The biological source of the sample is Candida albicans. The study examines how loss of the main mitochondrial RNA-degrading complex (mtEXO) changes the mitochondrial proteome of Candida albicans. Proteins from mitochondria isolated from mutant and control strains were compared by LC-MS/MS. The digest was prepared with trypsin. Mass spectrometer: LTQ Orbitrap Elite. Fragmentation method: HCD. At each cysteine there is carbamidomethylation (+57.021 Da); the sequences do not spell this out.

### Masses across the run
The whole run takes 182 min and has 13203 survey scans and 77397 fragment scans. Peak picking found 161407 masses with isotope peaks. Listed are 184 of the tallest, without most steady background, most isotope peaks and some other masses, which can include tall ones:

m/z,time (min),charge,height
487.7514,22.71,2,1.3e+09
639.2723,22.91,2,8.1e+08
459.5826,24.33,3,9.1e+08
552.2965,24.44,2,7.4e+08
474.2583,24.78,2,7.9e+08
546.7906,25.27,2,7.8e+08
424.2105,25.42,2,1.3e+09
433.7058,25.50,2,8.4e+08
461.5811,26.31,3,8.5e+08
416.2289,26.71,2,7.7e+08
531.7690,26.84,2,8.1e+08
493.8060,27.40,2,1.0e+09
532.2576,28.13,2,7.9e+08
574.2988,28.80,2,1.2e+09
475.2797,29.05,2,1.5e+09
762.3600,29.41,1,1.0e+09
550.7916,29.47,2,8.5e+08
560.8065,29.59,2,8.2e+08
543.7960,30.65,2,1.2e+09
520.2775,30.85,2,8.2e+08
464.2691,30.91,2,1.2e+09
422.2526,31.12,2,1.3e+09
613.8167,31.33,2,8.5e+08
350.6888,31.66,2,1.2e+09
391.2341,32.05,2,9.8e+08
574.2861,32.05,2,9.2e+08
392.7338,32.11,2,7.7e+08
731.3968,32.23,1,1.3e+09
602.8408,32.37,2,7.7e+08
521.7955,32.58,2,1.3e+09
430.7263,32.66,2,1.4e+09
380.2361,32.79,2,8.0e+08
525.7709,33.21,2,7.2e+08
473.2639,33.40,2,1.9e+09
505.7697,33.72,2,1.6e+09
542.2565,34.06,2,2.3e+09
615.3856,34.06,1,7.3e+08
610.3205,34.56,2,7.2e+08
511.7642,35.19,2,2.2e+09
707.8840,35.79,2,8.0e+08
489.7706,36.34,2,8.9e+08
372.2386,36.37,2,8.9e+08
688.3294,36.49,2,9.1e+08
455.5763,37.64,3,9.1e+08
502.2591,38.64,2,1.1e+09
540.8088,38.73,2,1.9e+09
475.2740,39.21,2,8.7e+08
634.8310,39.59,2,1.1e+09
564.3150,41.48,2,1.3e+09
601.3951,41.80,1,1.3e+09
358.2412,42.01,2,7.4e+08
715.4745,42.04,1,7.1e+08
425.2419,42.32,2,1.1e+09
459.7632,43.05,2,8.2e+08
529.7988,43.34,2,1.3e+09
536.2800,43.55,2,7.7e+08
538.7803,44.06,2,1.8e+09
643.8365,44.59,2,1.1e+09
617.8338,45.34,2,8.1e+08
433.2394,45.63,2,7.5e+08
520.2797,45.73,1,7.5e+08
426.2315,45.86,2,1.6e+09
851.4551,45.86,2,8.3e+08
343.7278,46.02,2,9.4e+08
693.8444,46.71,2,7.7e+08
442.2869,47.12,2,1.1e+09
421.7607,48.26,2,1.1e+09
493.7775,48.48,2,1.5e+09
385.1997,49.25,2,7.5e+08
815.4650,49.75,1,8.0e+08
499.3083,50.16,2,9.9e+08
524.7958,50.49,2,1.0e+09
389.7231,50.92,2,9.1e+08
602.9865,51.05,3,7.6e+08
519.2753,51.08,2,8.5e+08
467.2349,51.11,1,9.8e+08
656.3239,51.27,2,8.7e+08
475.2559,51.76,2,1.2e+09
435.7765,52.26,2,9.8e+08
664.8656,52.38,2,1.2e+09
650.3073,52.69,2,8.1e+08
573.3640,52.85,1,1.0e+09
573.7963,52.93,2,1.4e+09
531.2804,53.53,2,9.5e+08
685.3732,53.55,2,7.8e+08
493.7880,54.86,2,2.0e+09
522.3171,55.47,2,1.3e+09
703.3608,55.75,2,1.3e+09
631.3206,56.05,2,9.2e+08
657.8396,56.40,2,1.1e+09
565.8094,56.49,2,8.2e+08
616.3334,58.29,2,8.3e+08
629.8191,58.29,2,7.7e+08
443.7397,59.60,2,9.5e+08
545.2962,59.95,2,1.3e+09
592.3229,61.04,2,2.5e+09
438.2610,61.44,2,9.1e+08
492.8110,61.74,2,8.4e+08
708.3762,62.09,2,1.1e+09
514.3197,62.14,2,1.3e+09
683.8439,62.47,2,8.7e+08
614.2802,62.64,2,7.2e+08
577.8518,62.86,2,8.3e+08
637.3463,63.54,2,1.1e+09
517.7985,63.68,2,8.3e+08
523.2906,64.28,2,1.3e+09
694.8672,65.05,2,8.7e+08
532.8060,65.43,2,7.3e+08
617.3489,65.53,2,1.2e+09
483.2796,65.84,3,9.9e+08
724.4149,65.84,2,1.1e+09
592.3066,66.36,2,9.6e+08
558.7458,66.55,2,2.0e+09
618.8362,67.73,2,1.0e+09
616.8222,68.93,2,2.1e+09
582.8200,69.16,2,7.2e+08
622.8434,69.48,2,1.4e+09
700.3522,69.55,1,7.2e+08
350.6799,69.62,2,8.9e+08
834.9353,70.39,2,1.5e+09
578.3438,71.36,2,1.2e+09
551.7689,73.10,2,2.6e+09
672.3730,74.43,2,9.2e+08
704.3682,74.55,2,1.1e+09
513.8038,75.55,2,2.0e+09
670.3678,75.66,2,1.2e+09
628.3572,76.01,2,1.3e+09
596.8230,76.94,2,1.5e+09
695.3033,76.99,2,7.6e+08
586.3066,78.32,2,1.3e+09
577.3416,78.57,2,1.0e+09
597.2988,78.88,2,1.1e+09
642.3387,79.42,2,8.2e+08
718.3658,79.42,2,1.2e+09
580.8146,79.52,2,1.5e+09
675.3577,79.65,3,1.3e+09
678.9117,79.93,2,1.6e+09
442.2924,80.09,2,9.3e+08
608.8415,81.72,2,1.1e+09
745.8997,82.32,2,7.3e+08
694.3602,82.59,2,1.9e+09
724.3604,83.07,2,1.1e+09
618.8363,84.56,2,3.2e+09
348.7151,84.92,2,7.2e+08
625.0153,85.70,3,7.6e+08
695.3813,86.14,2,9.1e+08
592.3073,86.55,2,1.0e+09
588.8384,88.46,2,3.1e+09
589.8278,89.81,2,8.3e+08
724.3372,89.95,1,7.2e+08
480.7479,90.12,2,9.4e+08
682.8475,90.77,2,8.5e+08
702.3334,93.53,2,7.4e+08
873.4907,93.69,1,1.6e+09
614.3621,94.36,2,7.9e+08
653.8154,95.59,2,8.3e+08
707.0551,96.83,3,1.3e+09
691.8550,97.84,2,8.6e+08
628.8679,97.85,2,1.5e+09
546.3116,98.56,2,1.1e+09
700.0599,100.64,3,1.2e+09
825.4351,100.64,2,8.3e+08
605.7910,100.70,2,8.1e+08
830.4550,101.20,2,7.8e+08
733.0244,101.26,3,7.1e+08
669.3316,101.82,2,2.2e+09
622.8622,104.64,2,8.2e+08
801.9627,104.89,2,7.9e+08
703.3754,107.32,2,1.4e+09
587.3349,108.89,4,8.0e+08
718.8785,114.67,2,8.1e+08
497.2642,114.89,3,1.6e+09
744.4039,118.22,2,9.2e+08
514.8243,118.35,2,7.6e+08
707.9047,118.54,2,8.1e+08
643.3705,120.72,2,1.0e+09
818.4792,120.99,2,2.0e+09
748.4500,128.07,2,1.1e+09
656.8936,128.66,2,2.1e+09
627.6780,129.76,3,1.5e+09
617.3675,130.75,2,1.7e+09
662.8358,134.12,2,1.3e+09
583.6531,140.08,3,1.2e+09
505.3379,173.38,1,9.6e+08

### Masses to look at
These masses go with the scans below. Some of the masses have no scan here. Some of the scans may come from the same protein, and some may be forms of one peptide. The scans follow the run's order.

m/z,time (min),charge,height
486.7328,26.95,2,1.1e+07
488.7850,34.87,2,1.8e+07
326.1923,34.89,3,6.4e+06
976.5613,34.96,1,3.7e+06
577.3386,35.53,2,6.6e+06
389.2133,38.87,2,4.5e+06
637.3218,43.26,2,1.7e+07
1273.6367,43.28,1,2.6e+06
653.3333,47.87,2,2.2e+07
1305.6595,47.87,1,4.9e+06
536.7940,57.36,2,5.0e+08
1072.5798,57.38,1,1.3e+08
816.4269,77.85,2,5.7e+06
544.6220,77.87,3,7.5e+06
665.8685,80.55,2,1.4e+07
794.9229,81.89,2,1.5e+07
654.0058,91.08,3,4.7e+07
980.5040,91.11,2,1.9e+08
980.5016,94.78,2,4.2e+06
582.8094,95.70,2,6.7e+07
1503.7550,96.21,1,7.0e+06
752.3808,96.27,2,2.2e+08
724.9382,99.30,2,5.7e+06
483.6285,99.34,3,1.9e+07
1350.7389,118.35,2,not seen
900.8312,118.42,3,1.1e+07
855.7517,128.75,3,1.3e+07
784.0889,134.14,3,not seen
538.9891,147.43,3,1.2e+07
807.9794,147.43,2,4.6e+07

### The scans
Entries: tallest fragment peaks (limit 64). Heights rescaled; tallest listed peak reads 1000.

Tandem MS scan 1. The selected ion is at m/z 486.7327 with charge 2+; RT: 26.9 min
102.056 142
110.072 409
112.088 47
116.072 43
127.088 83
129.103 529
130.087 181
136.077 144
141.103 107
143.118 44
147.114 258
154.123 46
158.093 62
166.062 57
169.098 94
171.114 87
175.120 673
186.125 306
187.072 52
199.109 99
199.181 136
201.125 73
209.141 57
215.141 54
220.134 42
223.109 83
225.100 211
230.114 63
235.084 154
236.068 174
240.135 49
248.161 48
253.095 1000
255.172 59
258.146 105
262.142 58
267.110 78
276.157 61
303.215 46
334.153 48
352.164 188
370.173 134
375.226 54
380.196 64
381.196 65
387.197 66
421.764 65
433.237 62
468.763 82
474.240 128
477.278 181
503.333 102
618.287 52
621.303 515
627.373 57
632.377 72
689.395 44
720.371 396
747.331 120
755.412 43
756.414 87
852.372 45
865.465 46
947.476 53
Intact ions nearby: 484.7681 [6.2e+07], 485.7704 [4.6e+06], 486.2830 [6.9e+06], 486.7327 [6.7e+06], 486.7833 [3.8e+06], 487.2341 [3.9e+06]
Proposed peptides:
- DHVFSPDR - very high
Source protein: Actin-related protein 2/3 complex subunit (ARC40, A0A1D8PT60)
Marked peaks: H immonium = 110.07, R-NH3 immonium = 112.09, y1-NH3 = 158.09, y1 = 175.12, a2 = 225.10, b2-H2O = 235.08, b2 = 253.10, b3-H2O = 334.15, b3 = 352.16, y3-NH3 = 370.17, y3 = 387.20, y5 = 621.30, y6 = 720.37

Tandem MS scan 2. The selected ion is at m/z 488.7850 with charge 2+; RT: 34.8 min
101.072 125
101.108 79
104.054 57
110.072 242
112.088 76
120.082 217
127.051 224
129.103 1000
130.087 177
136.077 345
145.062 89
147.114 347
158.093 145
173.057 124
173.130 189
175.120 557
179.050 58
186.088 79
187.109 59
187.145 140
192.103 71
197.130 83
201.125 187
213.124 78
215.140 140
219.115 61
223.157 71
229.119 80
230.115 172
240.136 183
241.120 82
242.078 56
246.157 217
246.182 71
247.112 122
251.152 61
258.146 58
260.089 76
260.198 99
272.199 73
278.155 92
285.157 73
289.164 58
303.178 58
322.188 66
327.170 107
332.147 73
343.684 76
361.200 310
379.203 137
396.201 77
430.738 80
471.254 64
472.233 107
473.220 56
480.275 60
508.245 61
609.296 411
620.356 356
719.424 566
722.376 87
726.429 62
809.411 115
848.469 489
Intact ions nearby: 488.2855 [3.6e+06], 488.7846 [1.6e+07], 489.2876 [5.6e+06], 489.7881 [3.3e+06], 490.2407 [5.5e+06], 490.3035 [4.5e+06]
Proposed peptides:
- KEVGQIFR - very high
Source protein: Uncharacterized protein (CAALFM_C102650WA, A0A1D8PCU5)
Marked peaks: Q immonium = 101.07, a1 = 101.11, R-NH3 immonium = 112.09, F immonium = 120.08, y1-NH3 = 158.09, y1 = 175.12, b2-H2O = 240.14, b2-NH3 = 241.12, b2 = 258.15, int(VGQ) = 285.16, y2 = 322.19, precursor-NH3++ = 480.28, y5 = 620.36, y6 = 719.42, y7 = 848.47

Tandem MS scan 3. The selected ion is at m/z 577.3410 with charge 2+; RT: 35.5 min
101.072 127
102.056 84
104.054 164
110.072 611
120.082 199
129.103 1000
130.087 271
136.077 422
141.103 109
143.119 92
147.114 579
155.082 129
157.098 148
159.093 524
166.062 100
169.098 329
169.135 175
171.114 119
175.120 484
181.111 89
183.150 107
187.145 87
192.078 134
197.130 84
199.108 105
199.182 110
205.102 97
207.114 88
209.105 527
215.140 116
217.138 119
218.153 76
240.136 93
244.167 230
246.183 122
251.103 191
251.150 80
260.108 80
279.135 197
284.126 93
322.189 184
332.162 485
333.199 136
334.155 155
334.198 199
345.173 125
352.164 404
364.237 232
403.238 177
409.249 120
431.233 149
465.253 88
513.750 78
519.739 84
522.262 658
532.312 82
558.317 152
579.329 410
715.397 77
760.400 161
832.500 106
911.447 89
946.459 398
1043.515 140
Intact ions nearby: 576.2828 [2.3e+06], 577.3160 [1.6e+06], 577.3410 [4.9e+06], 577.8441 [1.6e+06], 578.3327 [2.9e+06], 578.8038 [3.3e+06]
Proposed peptides:
- AHIIAFEKPK - very low
Source protein: NAD-dependent epimerase/dehydratase domain-containing protein (CAALFM_C206710WA, A0A1D8PHU5), if the peptide is right
Marked peaks: E immonium = 102.06, H immonium = 110.07, F immonium = 120.08, y1-H2O = 129.10, y1-NH3 = 130.09, y1 = 147.11, a2 = 181.11, b2 = 209.11, y2 = 244.17, b3 = 322.19, int(HII) = 364.24, y7 = 832.50

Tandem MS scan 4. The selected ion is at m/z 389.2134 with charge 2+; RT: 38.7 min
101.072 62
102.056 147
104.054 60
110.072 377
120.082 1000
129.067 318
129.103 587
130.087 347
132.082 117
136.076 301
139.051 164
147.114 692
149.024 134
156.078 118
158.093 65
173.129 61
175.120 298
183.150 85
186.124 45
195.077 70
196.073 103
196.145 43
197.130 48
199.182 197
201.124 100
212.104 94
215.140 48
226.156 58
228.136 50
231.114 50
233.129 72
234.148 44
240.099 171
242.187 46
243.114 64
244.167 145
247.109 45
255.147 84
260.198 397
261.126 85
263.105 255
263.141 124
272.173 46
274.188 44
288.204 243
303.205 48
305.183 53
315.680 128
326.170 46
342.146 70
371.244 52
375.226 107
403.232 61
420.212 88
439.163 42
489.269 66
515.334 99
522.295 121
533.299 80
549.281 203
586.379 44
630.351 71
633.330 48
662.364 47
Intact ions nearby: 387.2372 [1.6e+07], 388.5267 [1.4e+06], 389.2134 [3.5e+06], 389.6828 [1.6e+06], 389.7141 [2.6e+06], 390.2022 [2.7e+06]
Proposed peptides:
- FPIDASK - very high
Source protein: PI31 proteasome regulator C-terminal domain-containing protein (CAALFM_C209980WA, A0A1D8PIK6)
Marked peaks: F immonium = 120.08, y1-H2O = 129.10, y1-NH3 = 130.09, y1 = 147.11, y2 = 234.15, y3 = 305.18, y6++ = 315.68, y4 = 420.21, y5 = 533.30, y6 = 630.35

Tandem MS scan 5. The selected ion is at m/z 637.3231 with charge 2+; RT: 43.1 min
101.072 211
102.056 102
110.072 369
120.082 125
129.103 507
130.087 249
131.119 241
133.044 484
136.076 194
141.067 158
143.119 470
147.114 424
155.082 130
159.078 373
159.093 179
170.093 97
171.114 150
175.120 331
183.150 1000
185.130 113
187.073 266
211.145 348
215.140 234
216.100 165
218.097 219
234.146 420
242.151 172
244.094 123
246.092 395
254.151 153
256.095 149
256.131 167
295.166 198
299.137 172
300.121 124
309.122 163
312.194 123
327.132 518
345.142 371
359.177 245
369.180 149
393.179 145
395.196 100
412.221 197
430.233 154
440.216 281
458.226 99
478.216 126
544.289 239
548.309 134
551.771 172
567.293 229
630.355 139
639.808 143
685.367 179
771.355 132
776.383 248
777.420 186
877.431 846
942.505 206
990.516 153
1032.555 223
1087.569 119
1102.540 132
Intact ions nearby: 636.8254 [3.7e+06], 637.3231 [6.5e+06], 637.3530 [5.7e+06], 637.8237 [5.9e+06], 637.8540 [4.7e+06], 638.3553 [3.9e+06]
Proposed peptides:
- GEPITGQIDESK - very high
Source protein: NAD-dependent epimerase/dehydratase domain-containing protein (CAALFM_C206710WA, A0A1D8PHU5)
Marked peaks: Q immonium = 101.07, E immonium = 102.06, y1-H2O = 129.10, y1-NH3 = 130.09, y1 = 147.11, a2 = 159.08, b2 = 187.07, y2 = 234.15, a3 = 256.13, int(PIT) = 312.19, y4 = 478.22, y10++ = 544.29, y7 = 776.38, y8 = 877.43, y9 = 990.52, y10 = 1087.57
Another precursor seems to contribute: GLCGSIHSQVSK [z=2] - b2 = 171.11, y5 = 548.31, y6 = 685.37, y9 = 942.51, y10 = 1102.54

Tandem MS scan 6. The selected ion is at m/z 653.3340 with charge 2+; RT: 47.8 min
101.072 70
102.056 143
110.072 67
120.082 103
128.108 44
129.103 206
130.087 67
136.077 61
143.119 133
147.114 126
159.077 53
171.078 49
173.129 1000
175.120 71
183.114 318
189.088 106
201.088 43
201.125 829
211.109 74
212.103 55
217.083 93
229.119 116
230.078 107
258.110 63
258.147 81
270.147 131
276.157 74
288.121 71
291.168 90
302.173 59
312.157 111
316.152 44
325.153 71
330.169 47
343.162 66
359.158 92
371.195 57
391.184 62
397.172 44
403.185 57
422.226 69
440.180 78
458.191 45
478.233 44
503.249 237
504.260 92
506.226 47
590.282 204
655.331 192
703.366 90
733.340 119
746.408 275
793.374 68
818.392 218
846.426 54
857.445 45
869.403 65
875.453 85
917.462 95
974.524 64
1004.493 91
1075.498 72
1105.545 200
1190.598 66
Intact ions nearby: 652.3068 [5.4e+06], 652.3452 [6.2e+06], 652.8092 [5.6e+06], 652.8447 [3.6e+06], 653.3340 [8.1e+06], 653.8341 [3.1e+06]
Proposed peptides:
- TVTSVDISPDGSK - very high
Source protein: Actin-related protein 2/3 complex subunit (ARC40, A0A1D8PT60)
Marked peaks: y1-H2O = 129.10, y1-NH3 = 130.09, y1 = 147.11, int(TS-H2O) = 171.08, a2 = 173.13, b2-H2O = 183.11, int(TS) = 189.09, b2 = 201.13, y3 = 291.17, b3 = 302.17, int(DIS) = 316.15, b4-H2O = 371.20, int(TSVD) = 403.19, y5 = 503.25, y6 = 590.28, y7 = 703.37, y8 = 818.39, y9 = 917.46, y10 = 1004.49, y11 = 1105.55
Another precursor seems to contribute: EVNDINDLDEK [z=2] - b2 = 229.12, y2 = 276.16, b3 = 343.16, y3 = 391.18, b4 = 458.19, y6 = 733.34, y7 = 846.43, y9 = 1075.50

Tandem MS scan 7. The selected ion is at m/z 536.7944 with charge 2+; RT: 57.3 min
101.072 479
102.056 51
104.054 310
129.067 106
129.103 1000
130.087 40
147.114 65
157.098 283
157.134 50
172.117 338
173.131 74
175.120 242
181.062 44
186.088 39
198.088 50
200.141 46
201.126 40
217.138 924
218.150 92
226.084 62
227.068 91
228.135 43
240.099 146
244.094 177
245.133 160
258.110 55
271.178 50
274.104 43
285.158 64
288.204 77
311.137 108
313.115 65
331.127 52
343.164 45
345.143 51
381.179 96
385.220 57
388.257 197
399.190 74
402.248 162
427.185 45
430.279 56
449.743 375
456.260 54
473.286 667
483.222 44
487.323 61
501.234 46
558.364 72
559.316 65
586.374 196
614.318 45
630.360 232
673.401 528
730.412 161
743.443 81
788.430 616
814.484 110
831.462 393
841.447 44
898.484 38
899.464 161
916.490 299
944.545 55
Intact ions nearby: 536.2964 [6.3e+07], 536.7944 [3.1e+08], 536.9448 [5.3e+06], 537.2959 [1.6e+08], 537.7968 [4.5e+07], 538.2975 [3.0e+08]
Proposed peptides:
- GVQDSIANIR - very high
Source protein: Uncharacterized protein (CAALFM_C102650WA, A0A1D8PCU5)
Marked peaks: Q immonium = 101.07, a2 = 129.10, b2 = 157.10, int(SI-CO) = 173.13, y1 = 175.12, int(AN) = 186.09, int(VQ-CO) = 200.14, int(SI) = 201.13, int(VQ) = 228.14, int(QD) = 244.09, y2-NH3 = 271.18, b3 = 285.16, y2 = 288.20, int(QDS-H2O) = 313.12, int(QDS) = 331.13, int(VQD) = 343.16, y3-NH3 = 385.22, y3 = 402.25, y8-H2O++ = 449.74, y4-NH3 = 456.26, y4 = 473.29, y5 = 586.37, y6 = 673.40, y7 = 788.43, y8-H2O = 898.48, y8-NH3 = 899.46, y8 = 916.49

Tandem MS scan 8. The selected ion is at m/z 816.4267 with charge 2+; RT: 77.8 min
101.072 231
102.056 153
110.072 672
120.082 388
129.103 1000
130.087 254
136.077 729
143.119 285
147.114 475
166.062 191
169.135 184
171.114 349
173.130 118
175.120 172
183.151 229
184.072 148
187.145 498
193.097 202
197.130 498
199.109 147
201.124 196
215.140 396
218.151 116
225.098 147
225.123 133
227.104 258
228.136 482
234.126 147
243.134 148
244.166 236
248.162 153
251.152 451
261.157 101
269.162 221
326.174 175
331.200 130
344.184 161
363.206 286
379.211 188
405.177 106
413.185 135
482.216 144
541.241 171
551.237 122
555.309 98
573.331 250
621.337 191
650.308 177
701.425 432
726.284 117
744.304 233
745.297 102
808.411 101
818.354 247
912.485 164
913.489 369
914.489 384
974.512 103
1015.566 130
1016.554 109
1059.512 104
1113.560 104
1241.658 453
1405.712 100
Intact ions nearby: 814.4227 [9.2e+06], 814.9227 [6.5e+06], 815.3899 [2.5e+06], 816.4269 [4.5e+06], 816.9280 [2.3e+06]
Proposed peptides:
- GLGYPEWQPIDTKK - high
Source protein: Uncharacterized protein (CAALFM_C102650WA, A0A1D8PCU5)
Marked peaks: Q immonium = 101.07, E immonium = 102.06, y1-H2O = 129.10, y1-NH3 = 130.09, Y immonium = 136.08, a2 = 143.12, y1 = 147.11, b2 = 171.11, b3 = 228.14, int(PID) = 326.17, int(PEW) = 413.19, int(PEWQ) = 541.24, y10++ = 621.34, y6 = 701.43, y8 = 1015.57, y10 = 1241.66

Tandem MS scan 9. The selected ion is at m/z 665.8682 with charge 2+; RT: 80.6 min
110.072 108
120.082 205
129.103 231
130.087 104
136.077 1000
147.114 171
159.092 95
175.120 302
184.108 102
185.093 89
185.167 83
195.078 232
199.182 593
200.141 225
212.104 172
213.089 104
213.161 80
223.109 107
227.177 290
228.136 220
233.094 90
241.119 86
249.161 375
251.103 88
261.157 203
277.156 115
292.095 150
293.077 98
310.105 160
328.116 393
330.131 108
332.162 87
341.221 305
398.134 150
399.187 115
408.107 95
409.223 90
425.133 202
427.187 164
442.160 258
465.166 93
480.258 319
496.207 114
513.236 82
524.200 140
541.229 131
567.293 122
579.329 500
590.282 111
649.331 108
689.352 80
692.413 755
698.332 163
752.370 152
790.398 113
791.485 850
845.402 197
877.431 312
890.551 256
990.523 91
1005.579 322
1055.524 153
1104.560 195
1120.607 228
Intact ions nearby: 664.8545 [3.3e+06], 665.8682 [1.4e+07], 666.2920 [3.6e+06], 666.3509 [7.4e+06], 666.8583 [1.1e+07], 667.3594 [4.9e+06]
Proposed peptides:
- LLNLSTVDDVNK - very high
Source protein: NAD-dependent epimerase/dehydratase domain-containing protein (CAALFM_C206710WA, A0A1D8PHU5)
Marked peaks: y1-H2O = 129.10, y1-NH3 = 130.09, y1 = 147.11, a2 = 199.18, b2 = 227.18, y2 = 261.16, b3 = 341.22, y5 = 590.28, y6 = 689.35, y7 = 790.40, y8 = 877.43, y9 = 990.52, y10 = 1104.56
Another precursor seems to contribute: NPDDVVIVAAYR [z=2] - y1 = 175.12, b2 = 212.10, y3 = 409.22, b4 = 442.16, y4 = 480.26, b5 = 541.23, y5 = 579.33, y6 = 692.41, y7 = 791.49, y8 = 890.55, y9 = 1005.58, y10 = 1120.61

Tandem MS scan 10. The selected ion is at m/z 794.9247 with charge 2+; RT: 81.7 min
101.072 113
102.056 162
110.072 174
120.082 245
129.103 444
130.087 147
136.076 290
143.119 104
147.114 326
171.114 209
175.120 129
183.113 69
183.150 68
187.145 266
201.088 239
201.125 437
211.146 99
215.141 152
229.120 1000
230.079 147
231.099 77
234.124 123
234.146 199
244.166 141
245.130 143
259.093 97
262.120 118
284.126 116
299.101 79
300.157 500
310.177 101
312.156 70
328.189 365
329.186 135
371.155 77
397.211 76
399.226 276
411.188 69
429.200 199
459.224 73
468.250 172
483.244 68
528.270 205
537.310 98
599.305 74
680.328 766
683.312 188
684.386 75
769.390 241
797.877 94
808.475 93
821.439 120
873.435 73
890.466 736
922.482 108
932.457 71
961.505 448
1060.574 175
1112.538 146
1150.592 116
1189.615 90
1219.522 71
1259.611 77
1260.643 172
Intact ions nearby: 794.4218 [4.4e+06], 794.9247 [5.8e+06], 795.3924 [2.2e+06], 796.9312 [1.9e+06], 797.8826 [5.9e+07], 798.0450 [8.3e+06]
Proposed peptides:
- VEVAEVAPLPDASYK at M+1 - very high
Source protein: Uncharacterized protein (CAALFM_C102650WA, A0A1D8PCU5)
Marked peaks: E immonium = 102.06, y1-H2O = 129.10, y1-NH3 = 130.09, Y immonium = 136.08, int(VA-CO) = 143.12, y1 = 147.11, int(VA) = 171.11, int(PL-CO) = 183.15, int(AE) = 201.09, a2 = 201.13, int(PL) = 211.15, b2 = 229.12, int(PDA) = 284.13, int(EVA) = 300.16, y2 = 310.18, b3 = 328.19, int(PDAS) = 371.16, y3 = 397.21, b4 = 399.23, int(EVAE) = 429.20, y4 = 468.25, b5 = 528.27, y6 = 680.33, y8-NH3 = 873.44, y8 = 890.47, y9 = 961.51, y10 = 1060.57, y11 = 1189.62

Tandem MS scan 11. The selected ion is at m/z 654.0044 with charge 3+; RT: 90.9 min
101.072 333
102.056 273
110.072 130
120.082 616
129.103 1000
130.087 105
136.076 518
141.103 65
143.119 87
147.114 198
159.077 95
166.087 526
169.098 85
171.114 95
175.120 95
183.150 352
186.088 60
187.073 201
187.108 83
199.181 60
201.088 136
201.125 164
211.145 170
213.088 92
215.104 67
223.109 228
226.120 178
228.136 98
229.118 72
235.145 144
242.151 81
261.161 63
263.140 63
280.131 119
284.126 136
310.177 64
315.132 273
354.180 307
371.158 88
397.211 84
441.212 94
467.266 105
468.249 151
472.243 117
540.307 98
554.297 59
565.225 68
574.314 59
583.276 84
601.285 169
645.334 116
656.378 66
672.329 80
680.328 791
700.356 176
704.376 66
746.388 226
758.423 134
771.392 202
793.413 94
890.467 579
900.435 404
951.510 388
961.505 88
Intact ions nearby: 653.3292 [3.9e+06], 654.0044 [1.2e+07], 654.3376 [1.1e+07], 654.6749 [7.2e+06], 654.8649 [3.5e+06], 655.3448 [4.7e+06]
Proposed peptides:
- [Acetyl]-SDKVEVAEVAPLPDASYK - very high
Source protein: Uncharacterized protein (CAALFM_C102650WA, A0A1D8PCU5)
Marked peaks: a1 = 102.06, y1-H2O = 129.10, y1-NH3 = 130.09, Y immonium = 136.08, y1 = 147.11, int(PDA) = 284.13, y2 = 310.18, int(PDAS) = 371.16, y3 = 397.21, y4 = 468.25, b4 = 472.24, y5 = 583.28, b5 = 601.29, y6 = 680.33, b6 = 700.36, b7 = 771.39, y7 = 793.41, y8 = 890.47, b8 = 900.44, y9 = 961.51

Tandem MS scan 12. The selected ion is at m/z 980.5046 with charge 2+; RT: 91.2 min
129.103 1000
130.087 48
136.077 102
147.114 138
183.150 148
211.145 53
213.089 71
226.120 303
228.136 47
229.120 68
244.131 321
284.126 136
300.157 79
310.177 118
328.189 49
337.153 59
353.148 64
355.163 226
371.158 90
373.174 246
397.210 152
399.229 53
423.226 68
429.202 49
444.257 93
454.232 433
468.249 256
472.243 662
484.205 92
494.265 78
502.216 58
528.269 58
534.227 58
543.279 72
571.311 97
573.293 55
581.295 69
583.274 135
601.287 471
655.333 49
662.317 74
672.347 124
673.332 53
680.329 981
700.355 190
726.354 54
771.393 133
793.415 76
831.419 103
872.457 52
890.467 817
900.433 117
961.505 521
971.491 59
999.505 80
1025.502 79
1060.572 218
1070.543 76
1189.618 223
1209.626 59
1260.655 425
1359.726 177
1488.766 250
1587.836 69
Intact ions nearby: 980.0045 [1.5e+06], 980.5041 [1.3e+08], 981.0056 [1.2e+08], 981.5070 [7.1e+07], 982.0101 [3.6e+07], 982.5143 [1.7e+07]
Same neutral mass as scan 11, at another charge and at about the same time. The peaks in common include scan 11's y2, y3, y4, y5, y6, y7, y8 and y9.
Proposed peptides:
- [Acetyl]-SDKVEVAEVAPLPDASYK - very high
Source protein: Uncharacterized protein (CAALFM_C102650WA, A0A1D8PCU5)
Marked peaks: y1-H2O = 129.10, y1-NH3 = 130.09, Y immonium = 136.08, y1 = 147.11, int(PL-CO) = 183.15, int(PL) = 211.15, int(PD) = 213.09, int(VE) = 229.12, int(DK) = 244.13, int(PDA) = 284.13, int(EVA) = 300.16, y2 = 310.18, int(VEV) = 328.19, b3-H2O = 355.16, int(PDAS) = 371.16, b3 = 373.17, y3 = 397.21, int(VEVA) = 399.23, int(PLPD) = 423.23, int(EVAE) = 429.20, b4-H2O = 454.23, y4 = 468.25, b4 = 472.24, int(PLPDA) = 494.27, a5 = 573.29, int(PLPDAS) = 581.30, y5 = 583.27, b5 = 601.29, y6-H2O = 662.32, y6 = 680.33, b6 = 700.36, b7 = 771.39, y7 = 793.42, y8-H2O = 872.46, y8 = 890.47, b8 = 900.43, y9 = 961.51, precursor-H2O++ = 971.49, b9 = 999.51, y10 = 1060.57, b10 = 1070.54, y11 = 1189.62, y12 = 1260.66, y13 = 1359.73, y14 = 1488.77, y15 = 1587.84

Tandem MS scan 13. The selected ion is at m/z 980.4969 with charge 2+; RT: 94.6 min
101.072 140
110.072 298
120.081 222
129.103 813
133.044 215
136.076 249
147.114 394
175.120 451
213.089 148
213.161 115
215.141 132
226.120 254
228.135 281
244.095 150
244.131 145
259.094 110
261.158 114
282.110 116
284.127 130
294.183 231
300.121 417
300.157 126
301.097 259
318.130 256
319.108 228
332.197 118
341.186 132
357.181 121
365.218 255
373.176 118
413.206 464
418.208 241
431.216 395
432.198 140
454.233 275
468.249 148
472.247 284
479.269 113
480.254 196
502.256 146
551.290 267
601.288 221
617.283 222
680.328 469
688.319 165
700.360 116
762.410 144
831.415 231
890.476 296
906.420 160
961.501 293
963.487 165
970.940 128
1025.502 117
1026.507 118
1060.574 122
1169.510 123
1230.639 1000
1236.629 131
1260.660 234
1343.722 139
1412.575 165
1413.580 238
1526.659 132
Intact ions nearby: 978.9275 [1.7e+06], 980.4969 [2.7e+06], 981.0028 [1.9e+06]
The same neutral mass as scan 11, at another charge, but 4 min later. Recurring here: that scan's b4, b5, b6, y1, y4, y6, y8 and y9.
Proposed peptides:
- [Acetyl]-SDKVEVAEVAPLPDASYK - high
Source protein: Uncharacterized protein (CAALFM_C102650WA, A0A1D8PCU5)
Marked peaks: y1-H2O = 129.10, Y immonium = 136.08, y1 = 147.11, int(PDA) = 284.13, int(EVA) = 300.16, b3 = 373.18, b4-H2O = 454.23, y4 = 468.25, b4 = 472.25, b5 = 601.29, y6 = 680.33, b6 = 700.36, y8 = 890.48, y9 = 961.50, y10 = 1060.57, y12 = 1260.66

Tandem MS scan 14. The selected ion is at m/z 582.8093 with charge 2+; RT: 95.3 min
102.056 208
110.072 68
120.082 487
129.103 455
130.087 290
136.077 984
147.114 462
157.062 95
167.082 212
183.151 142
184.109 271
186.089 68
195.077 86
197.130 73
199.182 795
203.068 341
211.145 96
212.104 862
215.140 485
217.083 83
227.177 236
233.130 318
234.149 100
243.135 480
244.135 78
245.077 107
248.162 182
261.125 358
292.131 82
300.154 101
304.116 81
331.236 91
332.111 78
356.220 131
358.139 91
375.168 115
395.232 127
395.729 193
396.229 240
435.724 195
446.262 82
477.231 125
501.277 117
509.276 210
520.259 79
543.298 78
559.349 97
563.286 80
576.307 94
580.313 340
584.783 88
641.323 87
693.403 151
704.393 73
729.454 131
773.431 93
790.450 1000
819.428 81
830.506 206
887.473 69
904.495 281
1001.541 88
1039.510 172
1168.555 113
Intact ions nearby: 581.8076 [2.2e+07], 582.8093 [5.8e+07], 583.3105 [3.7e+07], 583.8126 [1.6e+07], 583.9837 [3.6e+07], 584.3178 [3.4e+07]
Proposed peptides:
- YPNPLANFTK - very high
Source protein: Uncharacterized protein (CAALFM_C102650WA, A0A1D8PCU5)
Marked peaks: F immonium = 120.08, y1-H2O = 129.10, y1-NH3 = 130.09, Y immonium = 136.08, y1 = 147.11, int(PL-CO) = 183.15, int(PN-CO) = 184.11, int(AN) = 186.09, int(PL) = 211.15, int(PN) = 212.10, a2 = 233.13, y2 = 248.16, b2 = 261.13, b3-NH3 = 358.14, b3 = 375.17, y3 = 395.23, y7++ = 395.73, int(NPLA) = 396.23, y9++ = 501.28, y4 = 509.28, int(PLANF) = 543.30, y5-NH3 = 563.29, y5 = 580.31, y6 = 693.40, y7-NH3 = 773.43, y7 = 790.45, y8-NH3 = 887.47, y8 = 904.50, y9 = 1001.54

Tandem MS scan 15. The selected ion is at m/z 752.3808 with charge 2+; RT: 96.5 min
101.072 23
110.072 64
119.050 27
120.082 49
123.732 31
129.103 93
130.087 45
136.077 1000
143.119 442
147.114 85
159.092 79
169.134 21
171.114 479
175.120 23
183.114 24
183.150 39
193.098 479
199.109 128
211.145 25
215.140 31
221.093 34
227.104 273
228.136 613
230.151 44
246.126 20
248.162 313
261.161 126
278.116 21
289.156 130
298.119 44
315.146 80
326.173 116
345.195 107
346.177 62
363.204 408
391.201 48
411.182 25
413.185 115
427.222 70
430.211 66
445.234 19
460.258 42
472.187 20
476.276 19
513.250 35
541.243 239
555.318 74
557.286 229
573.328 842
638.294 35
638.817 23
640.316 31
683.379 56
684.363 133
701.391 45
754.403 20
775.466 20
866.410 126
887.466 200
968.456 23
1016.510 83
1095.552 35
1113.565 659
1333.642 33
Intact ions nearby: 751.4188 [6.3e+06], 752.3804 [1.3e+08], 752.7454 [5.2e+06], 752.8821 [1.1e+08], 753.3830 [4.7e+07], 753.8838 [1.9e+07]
Against scan 8, this peptide measures about 128.09 Da lighter. The peaks in common include that scan's b2, b3 and y1. Shifted by that mass, divided by the ion's charge: scan 8's y6 to 573.33 (y5 here), y8 to 887.47 (y7 here), y10 to 1113.57 (y9 here), y10++ to 557.29 (y9++ here).
Proposed peptides:
- GLGYPEWQPIDTK - very high
Source protein: Uncharacterized protein (CAALFM_C102650WA, A0A1D8PCU5)
Marked peaks: Q immonium = 101.07, y1-H2O = 129.10, y1-NH3 = 130.09, Y immonium = 136.08, a2 = 143.12, y1 = 147.11, W immonium = 159.09, b2 = 171.11, int(PI-CO) = 183.15, int(GY-CO) = 193.10, int(PE-CO) = 199.11, int(PI) = 211.15, int(GY) = 221.09, int(PE) = 227.10, b3 = 228.14, y2-H2O = 230.15, y2 = 248.16, int(WQ) = 315.15, int(PID) = 326.17, a4 = 363.20, b4 = 391.20, int(PEW) = 413.19, int(PIDT) = 427.22, y4 = 476.28, int(PEWQ) = 541.24, y5-H2O = 555.32, y9++ = 557.29, y5 = 573.33, int(PEWQP) = 638.29, y10++ = 638.82, y6-H2O = 683.38, y6-NH3 = 684.36, y6 = 701.39, y7 = 887.47, y8 = 1016.51, y9-H2O = 1095.55, y9 = 1113.57, y11 = 1333.64

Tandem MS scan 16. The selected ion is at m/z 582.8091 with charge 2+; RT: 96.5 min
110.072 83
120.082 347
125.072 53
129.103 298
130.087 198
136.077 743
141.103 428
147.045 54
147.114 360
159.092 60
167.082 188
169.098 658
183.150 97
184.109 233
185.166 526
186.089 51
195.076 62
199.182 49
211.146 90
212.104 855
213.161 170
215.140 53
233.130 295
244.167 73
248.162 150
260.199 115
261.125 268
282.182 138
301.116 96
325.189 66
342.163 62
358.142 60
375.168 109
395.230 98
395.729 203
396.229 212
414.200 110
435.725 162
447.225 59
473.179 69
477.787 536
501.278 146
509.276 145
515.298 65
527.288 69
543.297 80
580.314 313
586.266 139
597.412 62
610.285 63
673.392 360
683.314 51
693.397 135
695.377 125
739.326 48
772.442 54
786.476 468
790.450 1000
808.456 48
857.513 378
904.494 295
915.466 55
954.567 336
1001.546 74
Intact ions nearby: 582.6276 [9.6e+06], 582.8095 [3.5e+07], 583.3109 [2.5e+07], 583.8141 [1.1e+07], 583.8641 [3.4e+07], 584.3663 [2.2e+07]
The same precursor as scan 14. The peaks in common include that scan's y4, y5, y6, y7, y7++, y8, y9 and y9++.
Proposed peptides:
- YPNPLANFTK - very high
Source protein: Uncharacterized protein (CAALFM_C102650WA, A0A1D8PCU5)
Marked peaks: F immonium = 120.08, y1-H2O = 129.10, y1-NH3 = 130.09, Y immonium = 136.08, y1 = 147.11, a2 = 233.13, y2 = 248.16, b2 = 261.13, int(PLA) = 282.18, int(NPL) = 325.19, b3-NH3 = 358.14, b3 = 375.17, y3 = 395.23, y7++ = 395.73, int(NPLA) = 396.23, y9++ = 501.28, y4 = 509.28, int(PLANF) = 543.30, y5 = 580.31, y6 = 693.40, y7-H2O = 772.44, y7 = 790.45, y8 = 904.49, y9 = 1001.55

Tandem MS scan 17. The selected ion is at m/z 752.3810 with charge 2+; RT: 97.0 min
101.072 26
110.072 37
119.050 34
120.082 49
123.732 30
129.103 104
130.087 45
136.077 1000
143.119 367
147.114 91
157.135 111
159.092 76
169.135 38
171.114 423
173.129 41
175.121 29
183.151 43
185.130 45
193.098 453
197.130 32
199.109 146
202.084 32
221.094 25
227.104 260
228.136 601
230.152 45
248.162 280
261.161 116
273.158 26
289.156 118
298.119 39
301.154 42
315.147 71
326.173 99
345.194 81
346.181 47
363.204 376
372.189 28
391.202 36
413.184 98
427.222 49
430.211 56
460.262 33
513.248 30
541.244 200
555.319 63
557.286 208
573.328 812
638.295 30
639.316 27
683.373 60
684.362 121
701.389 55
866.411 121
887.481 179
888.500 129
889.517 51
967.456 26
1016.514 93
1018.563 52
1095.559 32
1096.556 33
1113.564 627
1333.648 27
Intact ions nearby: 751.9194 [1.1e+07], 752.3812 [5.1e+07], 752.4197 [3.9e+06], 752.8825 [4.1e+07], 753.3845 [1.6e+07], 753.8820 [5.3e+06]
Same precursor as scan 15. Shared peaks include scan 15's y1, y2, y5, y6, y8, y9, y9++ and y11.
Proposed peptides:
- GLGYPEWQPIDTK - very high
Source protein: Uncharacterized protein (CAALFM_C102650WA, A0A1D8PCU5)
Marked peaks: Q immonium = 101.07, y1-H2O = 129.10, y1-NH3 = 130.09, Y immonium = 136.08, a2 = 143.12, y1 = 147.11, W immonium = 159.09, b2 = 171.11, int(GY-CO) = 193.10, int(PE-CO) = 199.11, int(GY) = 221.09, int(PE) = 227.10, b3 = 228.14, y2-H2O = 230.15, y2 = 248.16, int(WQ) = 315.15, int(PID) = 326.17, a4 = 363.20, b4 = 391.20, int(PEW) = 413.18, int(PIDT) = 427.22, int(PEWQ) = 541.24, y5-H2O = 555.32, y9++ = 557.29, y5 = 573.33, int(PEWQP) = 638.30, y6-H2O = 683.37, y6-NH3 = 684.36, y6 = 701.39, y8 = 1016.51, y9-H2O = 1095.56, y9-H2O isotope = 1096.56, y9 = 1113.56, y11 = 1333.65

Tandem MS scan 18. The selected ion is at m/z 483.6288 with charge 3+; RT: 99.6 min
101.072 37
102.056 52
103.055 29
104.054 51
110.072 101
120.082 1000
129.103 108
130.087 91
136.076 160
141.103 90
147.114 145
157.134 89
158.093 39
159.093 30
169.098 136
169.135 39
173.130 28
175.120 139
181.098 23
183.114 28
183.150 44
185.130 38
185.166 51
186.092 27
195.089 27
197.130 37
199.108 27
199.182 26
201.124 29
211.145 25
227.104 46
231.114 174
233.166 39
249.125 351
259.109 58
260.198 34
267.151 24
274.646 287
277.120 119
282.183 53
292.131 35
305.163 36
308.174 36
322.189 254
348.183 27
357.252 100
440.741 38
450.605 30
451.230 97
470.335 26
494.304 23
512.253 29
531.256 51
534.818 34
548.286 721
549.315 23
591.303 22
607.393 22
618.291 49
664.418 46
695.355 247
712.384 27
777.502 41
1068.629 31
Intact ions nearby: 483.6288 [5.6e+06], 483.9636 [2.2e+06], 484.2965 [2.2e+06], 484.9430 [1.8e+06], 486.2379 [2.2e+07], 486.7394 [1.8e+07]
Proposed peptides:
- VPAIYQLGHLPIK - very high
Source protein: Actin-related protein 2/3 complex subunit (ARC40, A0A1D8PT60)
Marked peaks: Q immonium = 101.07, H immonium = 110.07, y1-H2O = 129.10, y1-NH3 = 130.09, Y immonium = 136.08, y1 = 147.11, a2 = 169.14, b2 = 197.13, y2 = 260.20, y3 = 357.25, y12+++ = 450.61, y4 = 470.34, y9++ = 534.82, y5 = 607.39, y6 = 664.42, y7 = 777.50, y9 = 1068.63

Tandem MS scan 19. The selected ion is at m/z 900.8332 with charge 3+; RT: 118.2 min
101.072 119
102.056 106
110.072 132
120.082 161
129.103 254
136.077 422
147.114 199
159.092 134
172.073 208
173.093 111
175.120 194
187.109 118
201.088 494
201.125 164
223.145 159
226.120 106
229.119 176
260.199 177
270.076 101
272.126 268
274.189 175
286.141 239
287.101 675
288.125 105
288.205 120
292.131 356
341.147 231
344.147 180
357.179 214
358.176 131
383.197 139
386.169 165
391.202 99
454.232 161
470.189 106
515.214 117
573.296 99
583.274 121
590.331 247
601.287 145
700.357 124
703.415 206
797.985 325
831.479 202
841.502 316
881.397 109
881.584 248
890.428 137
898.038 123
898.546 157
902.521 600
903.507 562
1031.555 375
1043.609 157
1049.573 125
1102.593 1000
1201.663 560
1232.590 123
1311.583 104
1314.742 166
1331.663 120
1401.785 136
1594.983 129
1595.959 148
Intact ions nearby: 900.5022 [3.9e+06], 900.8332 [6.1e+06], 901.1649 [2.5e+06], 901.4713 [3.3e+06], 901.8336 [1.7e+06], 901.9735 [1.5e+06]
Proposed peptides:
- GNDVEVYQISPSNLSSKPQLIAVLK at M+1 - high
Source protein: Actin-related protein 2/3 complex subunit (ARC40, A0A1D8PT60)
Marked peaks: Q immonium = 101.07, E immonium = 102.06, y1-H2O = 129.10, Y immonium = 136.08, y1 = 147.11, b2 = 172.07, y2 = 260.20, b3-NH3 = 270.08, int(SPS) = 272.13, b3 = 287.10, int(DVE) = 344.15, a4 = 358.18, b4 = 386.17, int(VYQ) = 391.20, b5 = 515.21, y15++ = 797.99, y16++ = 841.50, y8 = 881.58, y17++ = 898.04, y17++ isotope = 898.55, y19++ = 1043.61

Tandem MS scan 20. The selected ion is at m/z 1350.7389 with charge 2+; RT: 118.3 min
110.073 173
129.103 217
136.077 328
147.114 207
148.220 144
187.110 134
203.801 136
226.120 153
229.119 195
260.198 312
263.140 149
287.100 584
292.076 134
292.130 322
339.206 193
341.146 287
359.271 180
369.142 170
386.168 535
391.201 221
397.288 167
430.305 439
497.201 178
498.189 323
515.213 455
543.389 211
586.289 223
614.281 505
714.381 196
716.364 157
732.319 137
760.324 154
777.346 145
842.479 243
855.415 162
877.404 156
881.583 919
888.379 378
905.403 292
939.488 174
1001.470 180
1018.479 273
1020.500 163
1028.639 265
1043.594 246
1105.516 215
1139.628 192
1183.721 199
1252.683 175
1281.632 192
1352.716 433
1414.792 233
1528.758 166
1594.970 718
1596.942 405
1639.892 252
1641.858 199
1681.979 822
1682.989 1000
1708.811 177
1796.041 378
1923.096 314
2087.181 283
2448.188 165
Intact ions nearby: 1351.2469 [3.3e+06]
Proposed peptides:
- GNDVEVYQISPSNLSSKPQLIAVLK at M+1 - high
Source protein: Actin-related protein 2/3 complex subunit (ARC40, A0A1D8PT60)
Marked peaks: y1-H2O = 129.10, Y immonium = 136.08, y1 = 147.11, int(PQ) = 226.12, int(VE) = 229.12, y2 = 260.20, int(VY) = 263.14, b3 = 287.10, int(YQ) = 292.13, int(PQL) = 339.21, y3 = 359.27, b4-NH3 = 369.14, b4 = 386.17, int(VYQ) = 391.20, y4 = 430.31, b5-H2O = 497.20, b5-NH3 = 498.19, b5 = 515.21, y5 = 543.39, a6 = 586.29, b6 = 614.28, b7-NH3 = 760.32, b7 = 777.35, a8 = 877.40, y8 = 881.58, b8-NH3 = 888.38, b8 = 905.40, b9-NH3 = 1001.47, b9 = 1018.48, y19++ = 1043.59, b10 = 1105.52, y15 = 1594.97, y16 = 1681.98, y16 isotope = 1682.99

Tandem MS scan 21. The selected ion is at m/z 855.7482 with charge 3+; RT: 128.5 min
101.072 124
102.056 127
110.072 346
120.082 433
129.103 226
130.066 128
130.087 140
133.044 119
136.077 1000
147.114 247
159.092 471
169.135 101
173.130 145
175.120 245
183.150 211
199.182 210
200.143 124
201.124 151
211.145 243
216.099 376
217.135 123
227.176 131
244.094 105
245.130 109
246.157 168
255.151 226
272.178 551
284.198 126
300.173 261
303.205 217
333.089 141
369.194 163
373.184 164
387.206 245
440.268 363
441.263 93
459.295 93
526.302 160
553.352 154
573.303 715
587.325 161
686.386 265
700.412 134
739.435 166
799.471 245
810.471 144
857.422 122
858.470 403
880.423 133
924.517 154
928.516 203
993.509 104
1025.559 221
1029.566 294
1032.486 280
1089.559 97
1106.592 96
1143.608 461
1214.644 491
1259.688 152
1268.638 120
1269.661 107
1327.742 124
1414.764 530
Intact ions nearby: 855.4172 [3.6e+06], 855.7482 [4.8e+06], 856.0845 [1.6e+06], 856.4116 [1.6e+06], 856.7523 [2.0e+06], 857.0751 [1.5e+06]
Proposed peptides:
- LPFQTLCGDYTNETNAWIHGVK at M+1 - high
- LPFQTLCGDYTN[Deamidated]ETNAWIHGVK - very low
The 1 Da shift has two readings: isotope or deamidation.
Source protein: Actin-related protein 2/3 complex subunit (ARC40, A0A1D8PT60)
Marked peaks under the best match: Q immonium = 101.07, E immonium = 102.06, H immonium = 110.07, F immonium = 120.08, y1-H2O = 129.10, y1-NH3 = 130.09, C(cam) immonium = 133.04, Y immonium = 136.08, y1 = 147.11, W immonium = 159.09, a2 = 183.15, b2 = 211.15, y3 = 303.21, int(CGD) = 333.09, y4 = 440.27, y5 = 553.35, b5 = 587.33, b6 = 700.41, y6 = 739.44, y7 = 810.47, y8 = 924.52, y9 = 1025.56, b9 = 1032.49, y11 = 1268.64

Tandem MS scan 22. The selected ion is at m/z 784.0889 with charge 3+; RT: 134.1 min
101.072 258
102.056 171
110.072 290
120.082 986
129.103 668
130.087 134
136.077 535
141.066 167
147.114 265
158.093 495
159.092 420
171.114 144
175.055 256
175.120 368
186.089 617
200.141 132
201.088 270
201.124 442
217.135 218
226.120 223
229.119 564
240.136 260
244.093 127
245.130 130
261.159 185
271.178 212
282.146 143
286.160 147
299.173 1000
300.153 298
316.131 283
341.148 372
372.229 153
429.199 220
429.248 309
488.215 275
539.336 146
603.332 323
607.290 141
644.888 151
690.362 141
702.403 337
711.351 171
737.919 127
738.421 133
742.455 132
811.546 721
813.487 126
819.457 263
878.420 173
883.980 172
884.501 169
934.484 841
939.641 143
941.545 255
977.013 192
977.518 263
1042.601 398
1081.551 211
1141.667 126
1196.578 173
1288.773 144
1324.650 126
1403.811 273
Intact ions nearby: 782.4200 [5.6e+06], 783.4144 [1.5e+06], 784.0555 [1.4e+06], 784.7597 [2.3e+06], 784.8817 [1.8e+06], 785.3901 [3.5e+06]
Proposed peptides:
- NALVWEYAN[Deamidated]GEYKPTLVLLR - very high
Source protein: Actin-related protein 2/3 complex subunit (ARC40, A0A1D8PT60)
Marked peaks: E immonium = 102.06, Y immonium = 136.08, a2 = 158.09, W immonium = 159.09, y1 = 175.12, b2 = 186.09, int(AN[Deamidated]G) = 244.09, a3 = 271.18, b3-NH3 = 282.15, b3 = 299.17, y11++ = 644.89, y12++ = 702.40, y13++ = 737.92, y13++ isotope = 738.42, y7 = 811.55, y14++ = 819.46, y15++ = 883.98, y8 = 939.64, y16++ = 977.01, y16++ isotope = 977.52, y11 = 1288.77, y12 = 1403.81

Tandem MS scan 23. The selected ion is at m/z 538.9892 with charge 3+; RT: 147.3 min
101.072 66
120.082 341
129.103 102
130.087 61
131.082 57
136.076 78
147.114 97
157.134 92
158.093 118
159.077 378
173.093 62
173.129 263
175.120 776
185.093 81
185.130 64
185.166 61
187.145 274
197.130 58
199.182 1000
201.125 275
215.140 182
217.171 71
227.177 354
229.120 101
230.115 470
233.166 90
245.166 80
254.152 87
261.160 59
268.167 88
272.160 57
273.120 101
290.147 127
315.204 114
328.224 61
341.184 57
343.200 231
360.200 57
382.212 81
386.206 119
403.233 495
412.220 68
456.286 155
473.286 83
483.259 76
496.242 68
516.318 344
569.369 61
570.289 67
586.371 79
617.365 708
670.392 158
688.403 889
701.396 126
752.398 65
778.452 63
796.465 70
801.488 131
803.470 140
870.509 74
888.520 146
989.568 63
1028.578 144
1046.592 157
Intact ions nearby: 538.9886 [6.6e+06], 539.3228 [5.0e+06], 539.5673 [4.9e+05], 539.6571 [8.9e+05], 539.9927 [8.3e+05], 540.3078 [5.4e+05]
Proposed peptides:
- IITGALGTSIATILDR - very high
Source protein: Uncharacterized protein (CAALFM_C102650WA, A0A1D8PCU5)
Marked peaks: int(TG-CO) = 131.08, int(AL-CO) = 157.13, y1-NH3 = 158.09, int(TG) = 159.08, int(AT) = 173.09, int(SI-CO) = 173.13, y1 = 175.12, int(AL) = 185.13, int(IT-CO) = 187.15, int(IT-H2O) = 197.13, a2 = 199.18, int(SI) = 201.13, int(IT) = 215.14, b2 = 227.18, int(LD) = 229.12, int(TGA) = 230.12, int(ITG-H2O) = 254.15, int(ITG) = 272.16, y2-NH3 = 273.12, y2 = 290.15, b3 = 328.22, int(ITGA) = 343.20, y3-NH3 = 386.21, y3 = 403.23, b5 = 456.29, y4 = 516.32, b6 = 569.37, y5 = 617.37, y6-H2O = 670.39, y6 = 688.40, b9-H2O = 796.47, y7 = 801.49, y8-H2O = 870.51, y8 = 888.52, y9 = 989.57, y10-H2O = 1028.58, y10 = 1046.59

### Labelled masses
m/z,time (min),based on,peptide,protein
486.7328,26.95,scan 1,DHVFSPDR,ARC40
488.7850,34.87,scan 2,KEVGQIFR,Uncharacterized protein (A0A1D8PCU5)
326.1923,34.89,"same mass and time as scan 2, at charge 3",KEVGQIFR,Uncharacterized protein (A0A1D8PCU5)
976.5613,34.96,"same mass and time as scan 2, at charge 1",KEVGQIFR,Uncharacterized protein (A0A1D8PCU5)
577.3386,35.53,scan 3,AHIIAFEKPK (only a guess),"NAD-dependent epimerase/dehydratase domain-containing protein (A0A1D8PHU5), if the peptide is right"
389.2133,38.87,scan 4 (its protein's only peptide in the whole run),FPIDASK,PI31 proteasome regulator C-terminal domain-containing protein (A0A1D8PIK6) (rests on one peptide)
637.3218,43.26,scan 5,GEPITGQIDESK,NAD-dependent epimerase/dehydratase domain-containing protein (A0A1D8PHU5)
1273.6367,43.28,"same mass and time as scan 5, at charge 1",GEPITGQIDESK,NAD-dependent epimerase/dehydratase domain-containing protein (A0A1D8PHU5)
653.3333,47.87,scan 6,TVTSVDISPDGSK,ARC40
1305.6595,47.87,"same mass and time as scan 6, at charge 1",TVTSVDISPDGSK,ARC40
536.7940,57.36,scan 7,GVQDSIANIR,Uncharacterized protein (A0A1D8PCU5)
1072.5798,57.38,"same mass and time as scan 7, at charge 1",GVQDSIANIR,Uncharacterized protein (A0A1D8PCU5)
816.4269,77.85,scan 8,GLGYPEWQPIDTKK,Uncharacterized protein (A0A1D8PCU5)
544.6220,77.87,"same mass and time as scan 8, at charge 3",GLGYPEWQPIDTKK,Uncharacterized protein (A0A1D8PCU5)
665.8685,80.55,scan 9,LLNLSTVDDVNK,NAD-dependent epimerase/dehydratase domain-containing protein (A0A1D8PHU5)
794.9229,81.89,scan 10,VEVAEVAPLPDASYK at M+1,Uncharacterized protein (A0A1D8PCU5)
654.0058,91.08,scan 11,[Acetyl]-SDKVEVAEVAPLPDASYK,Uncharacterized protein (A0A1D8PCU5)
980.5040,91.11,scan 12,[Acetyl]-SDKVEVAEVAPLPDASYK,Uncharacterized protein (A0A1D8PCU5)
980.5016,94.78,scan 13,[Acetyl]-SDKVEVAEVAPLPDASYK,Uncharacterized protein (A0A1D8PCU5)
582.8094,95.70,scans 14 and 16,YPNPLANFTK,Uncharacterized protein (A0A1D8PCU5)
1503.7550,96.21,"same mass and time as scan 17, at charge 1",GLGYPEWQPIDTK,Uncharacterized protein (A0A1D8PCU5)
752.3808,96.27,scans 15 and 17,GLGYPEWQPIDTK,Uncharacterized protein (A0A1D8PCU5)
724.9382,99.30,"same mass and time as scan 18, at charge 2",VPAIYQLGHLPIK,ARC40
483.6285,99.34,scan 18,VPAIYQLGHLPIK,ARC40
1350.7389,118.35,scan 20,GNDVEVYQISPSNLSSKPQLIAVLK at M+1,ARC40
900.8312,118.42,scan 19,GNDVEVYQISPSNLSSKPQLIAVLK at M+1,ARC40
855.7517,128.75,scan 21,LPFQTLCGDYTNETNAWIHGVK at M+1,ARC40
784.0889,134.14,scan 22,NALVWEYAN[Deamidated]GEYKPTLVLLR,ARC40
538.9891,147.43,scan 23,IITGALGTSIATILDR,Uncharacterized protein (A0A1D8PCU5)
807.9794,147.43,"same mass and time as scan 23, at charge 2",IITGALGTSIATILDR,Uncharacterized protein (A0A1D8PCU5)

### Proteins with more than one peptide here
- Scans 1, 6, 18, 19, 20, 21 and 22: 6 peptides of Actin-related protein 2/3 complex subunit (ARC40, A0A1D8PT60). These scans cover residues 4-24, 32-56, 61-73, 82-101 and 196-217 of its 384 residues.
- Scans 2, 7, 8, 10, 11, 12, 13, 14, 15, 16, 17 and 23: 8 peptides of Uncharacterized protein (CAALFM_C102650WA, A0A1D8PCU5). These scans cover residues 2-50, 88-97 and 130-145 of its 200 residues.
- Scans 5 and 9: 2 peptides of NAD-dependent epimerase/dehydratase domain-containing protein (CAALFM_C206710WA, A0A1D8PHU5). These scans cover residues 258-269 and 333-344 of its 389 residues. Scan 3 may belong here too.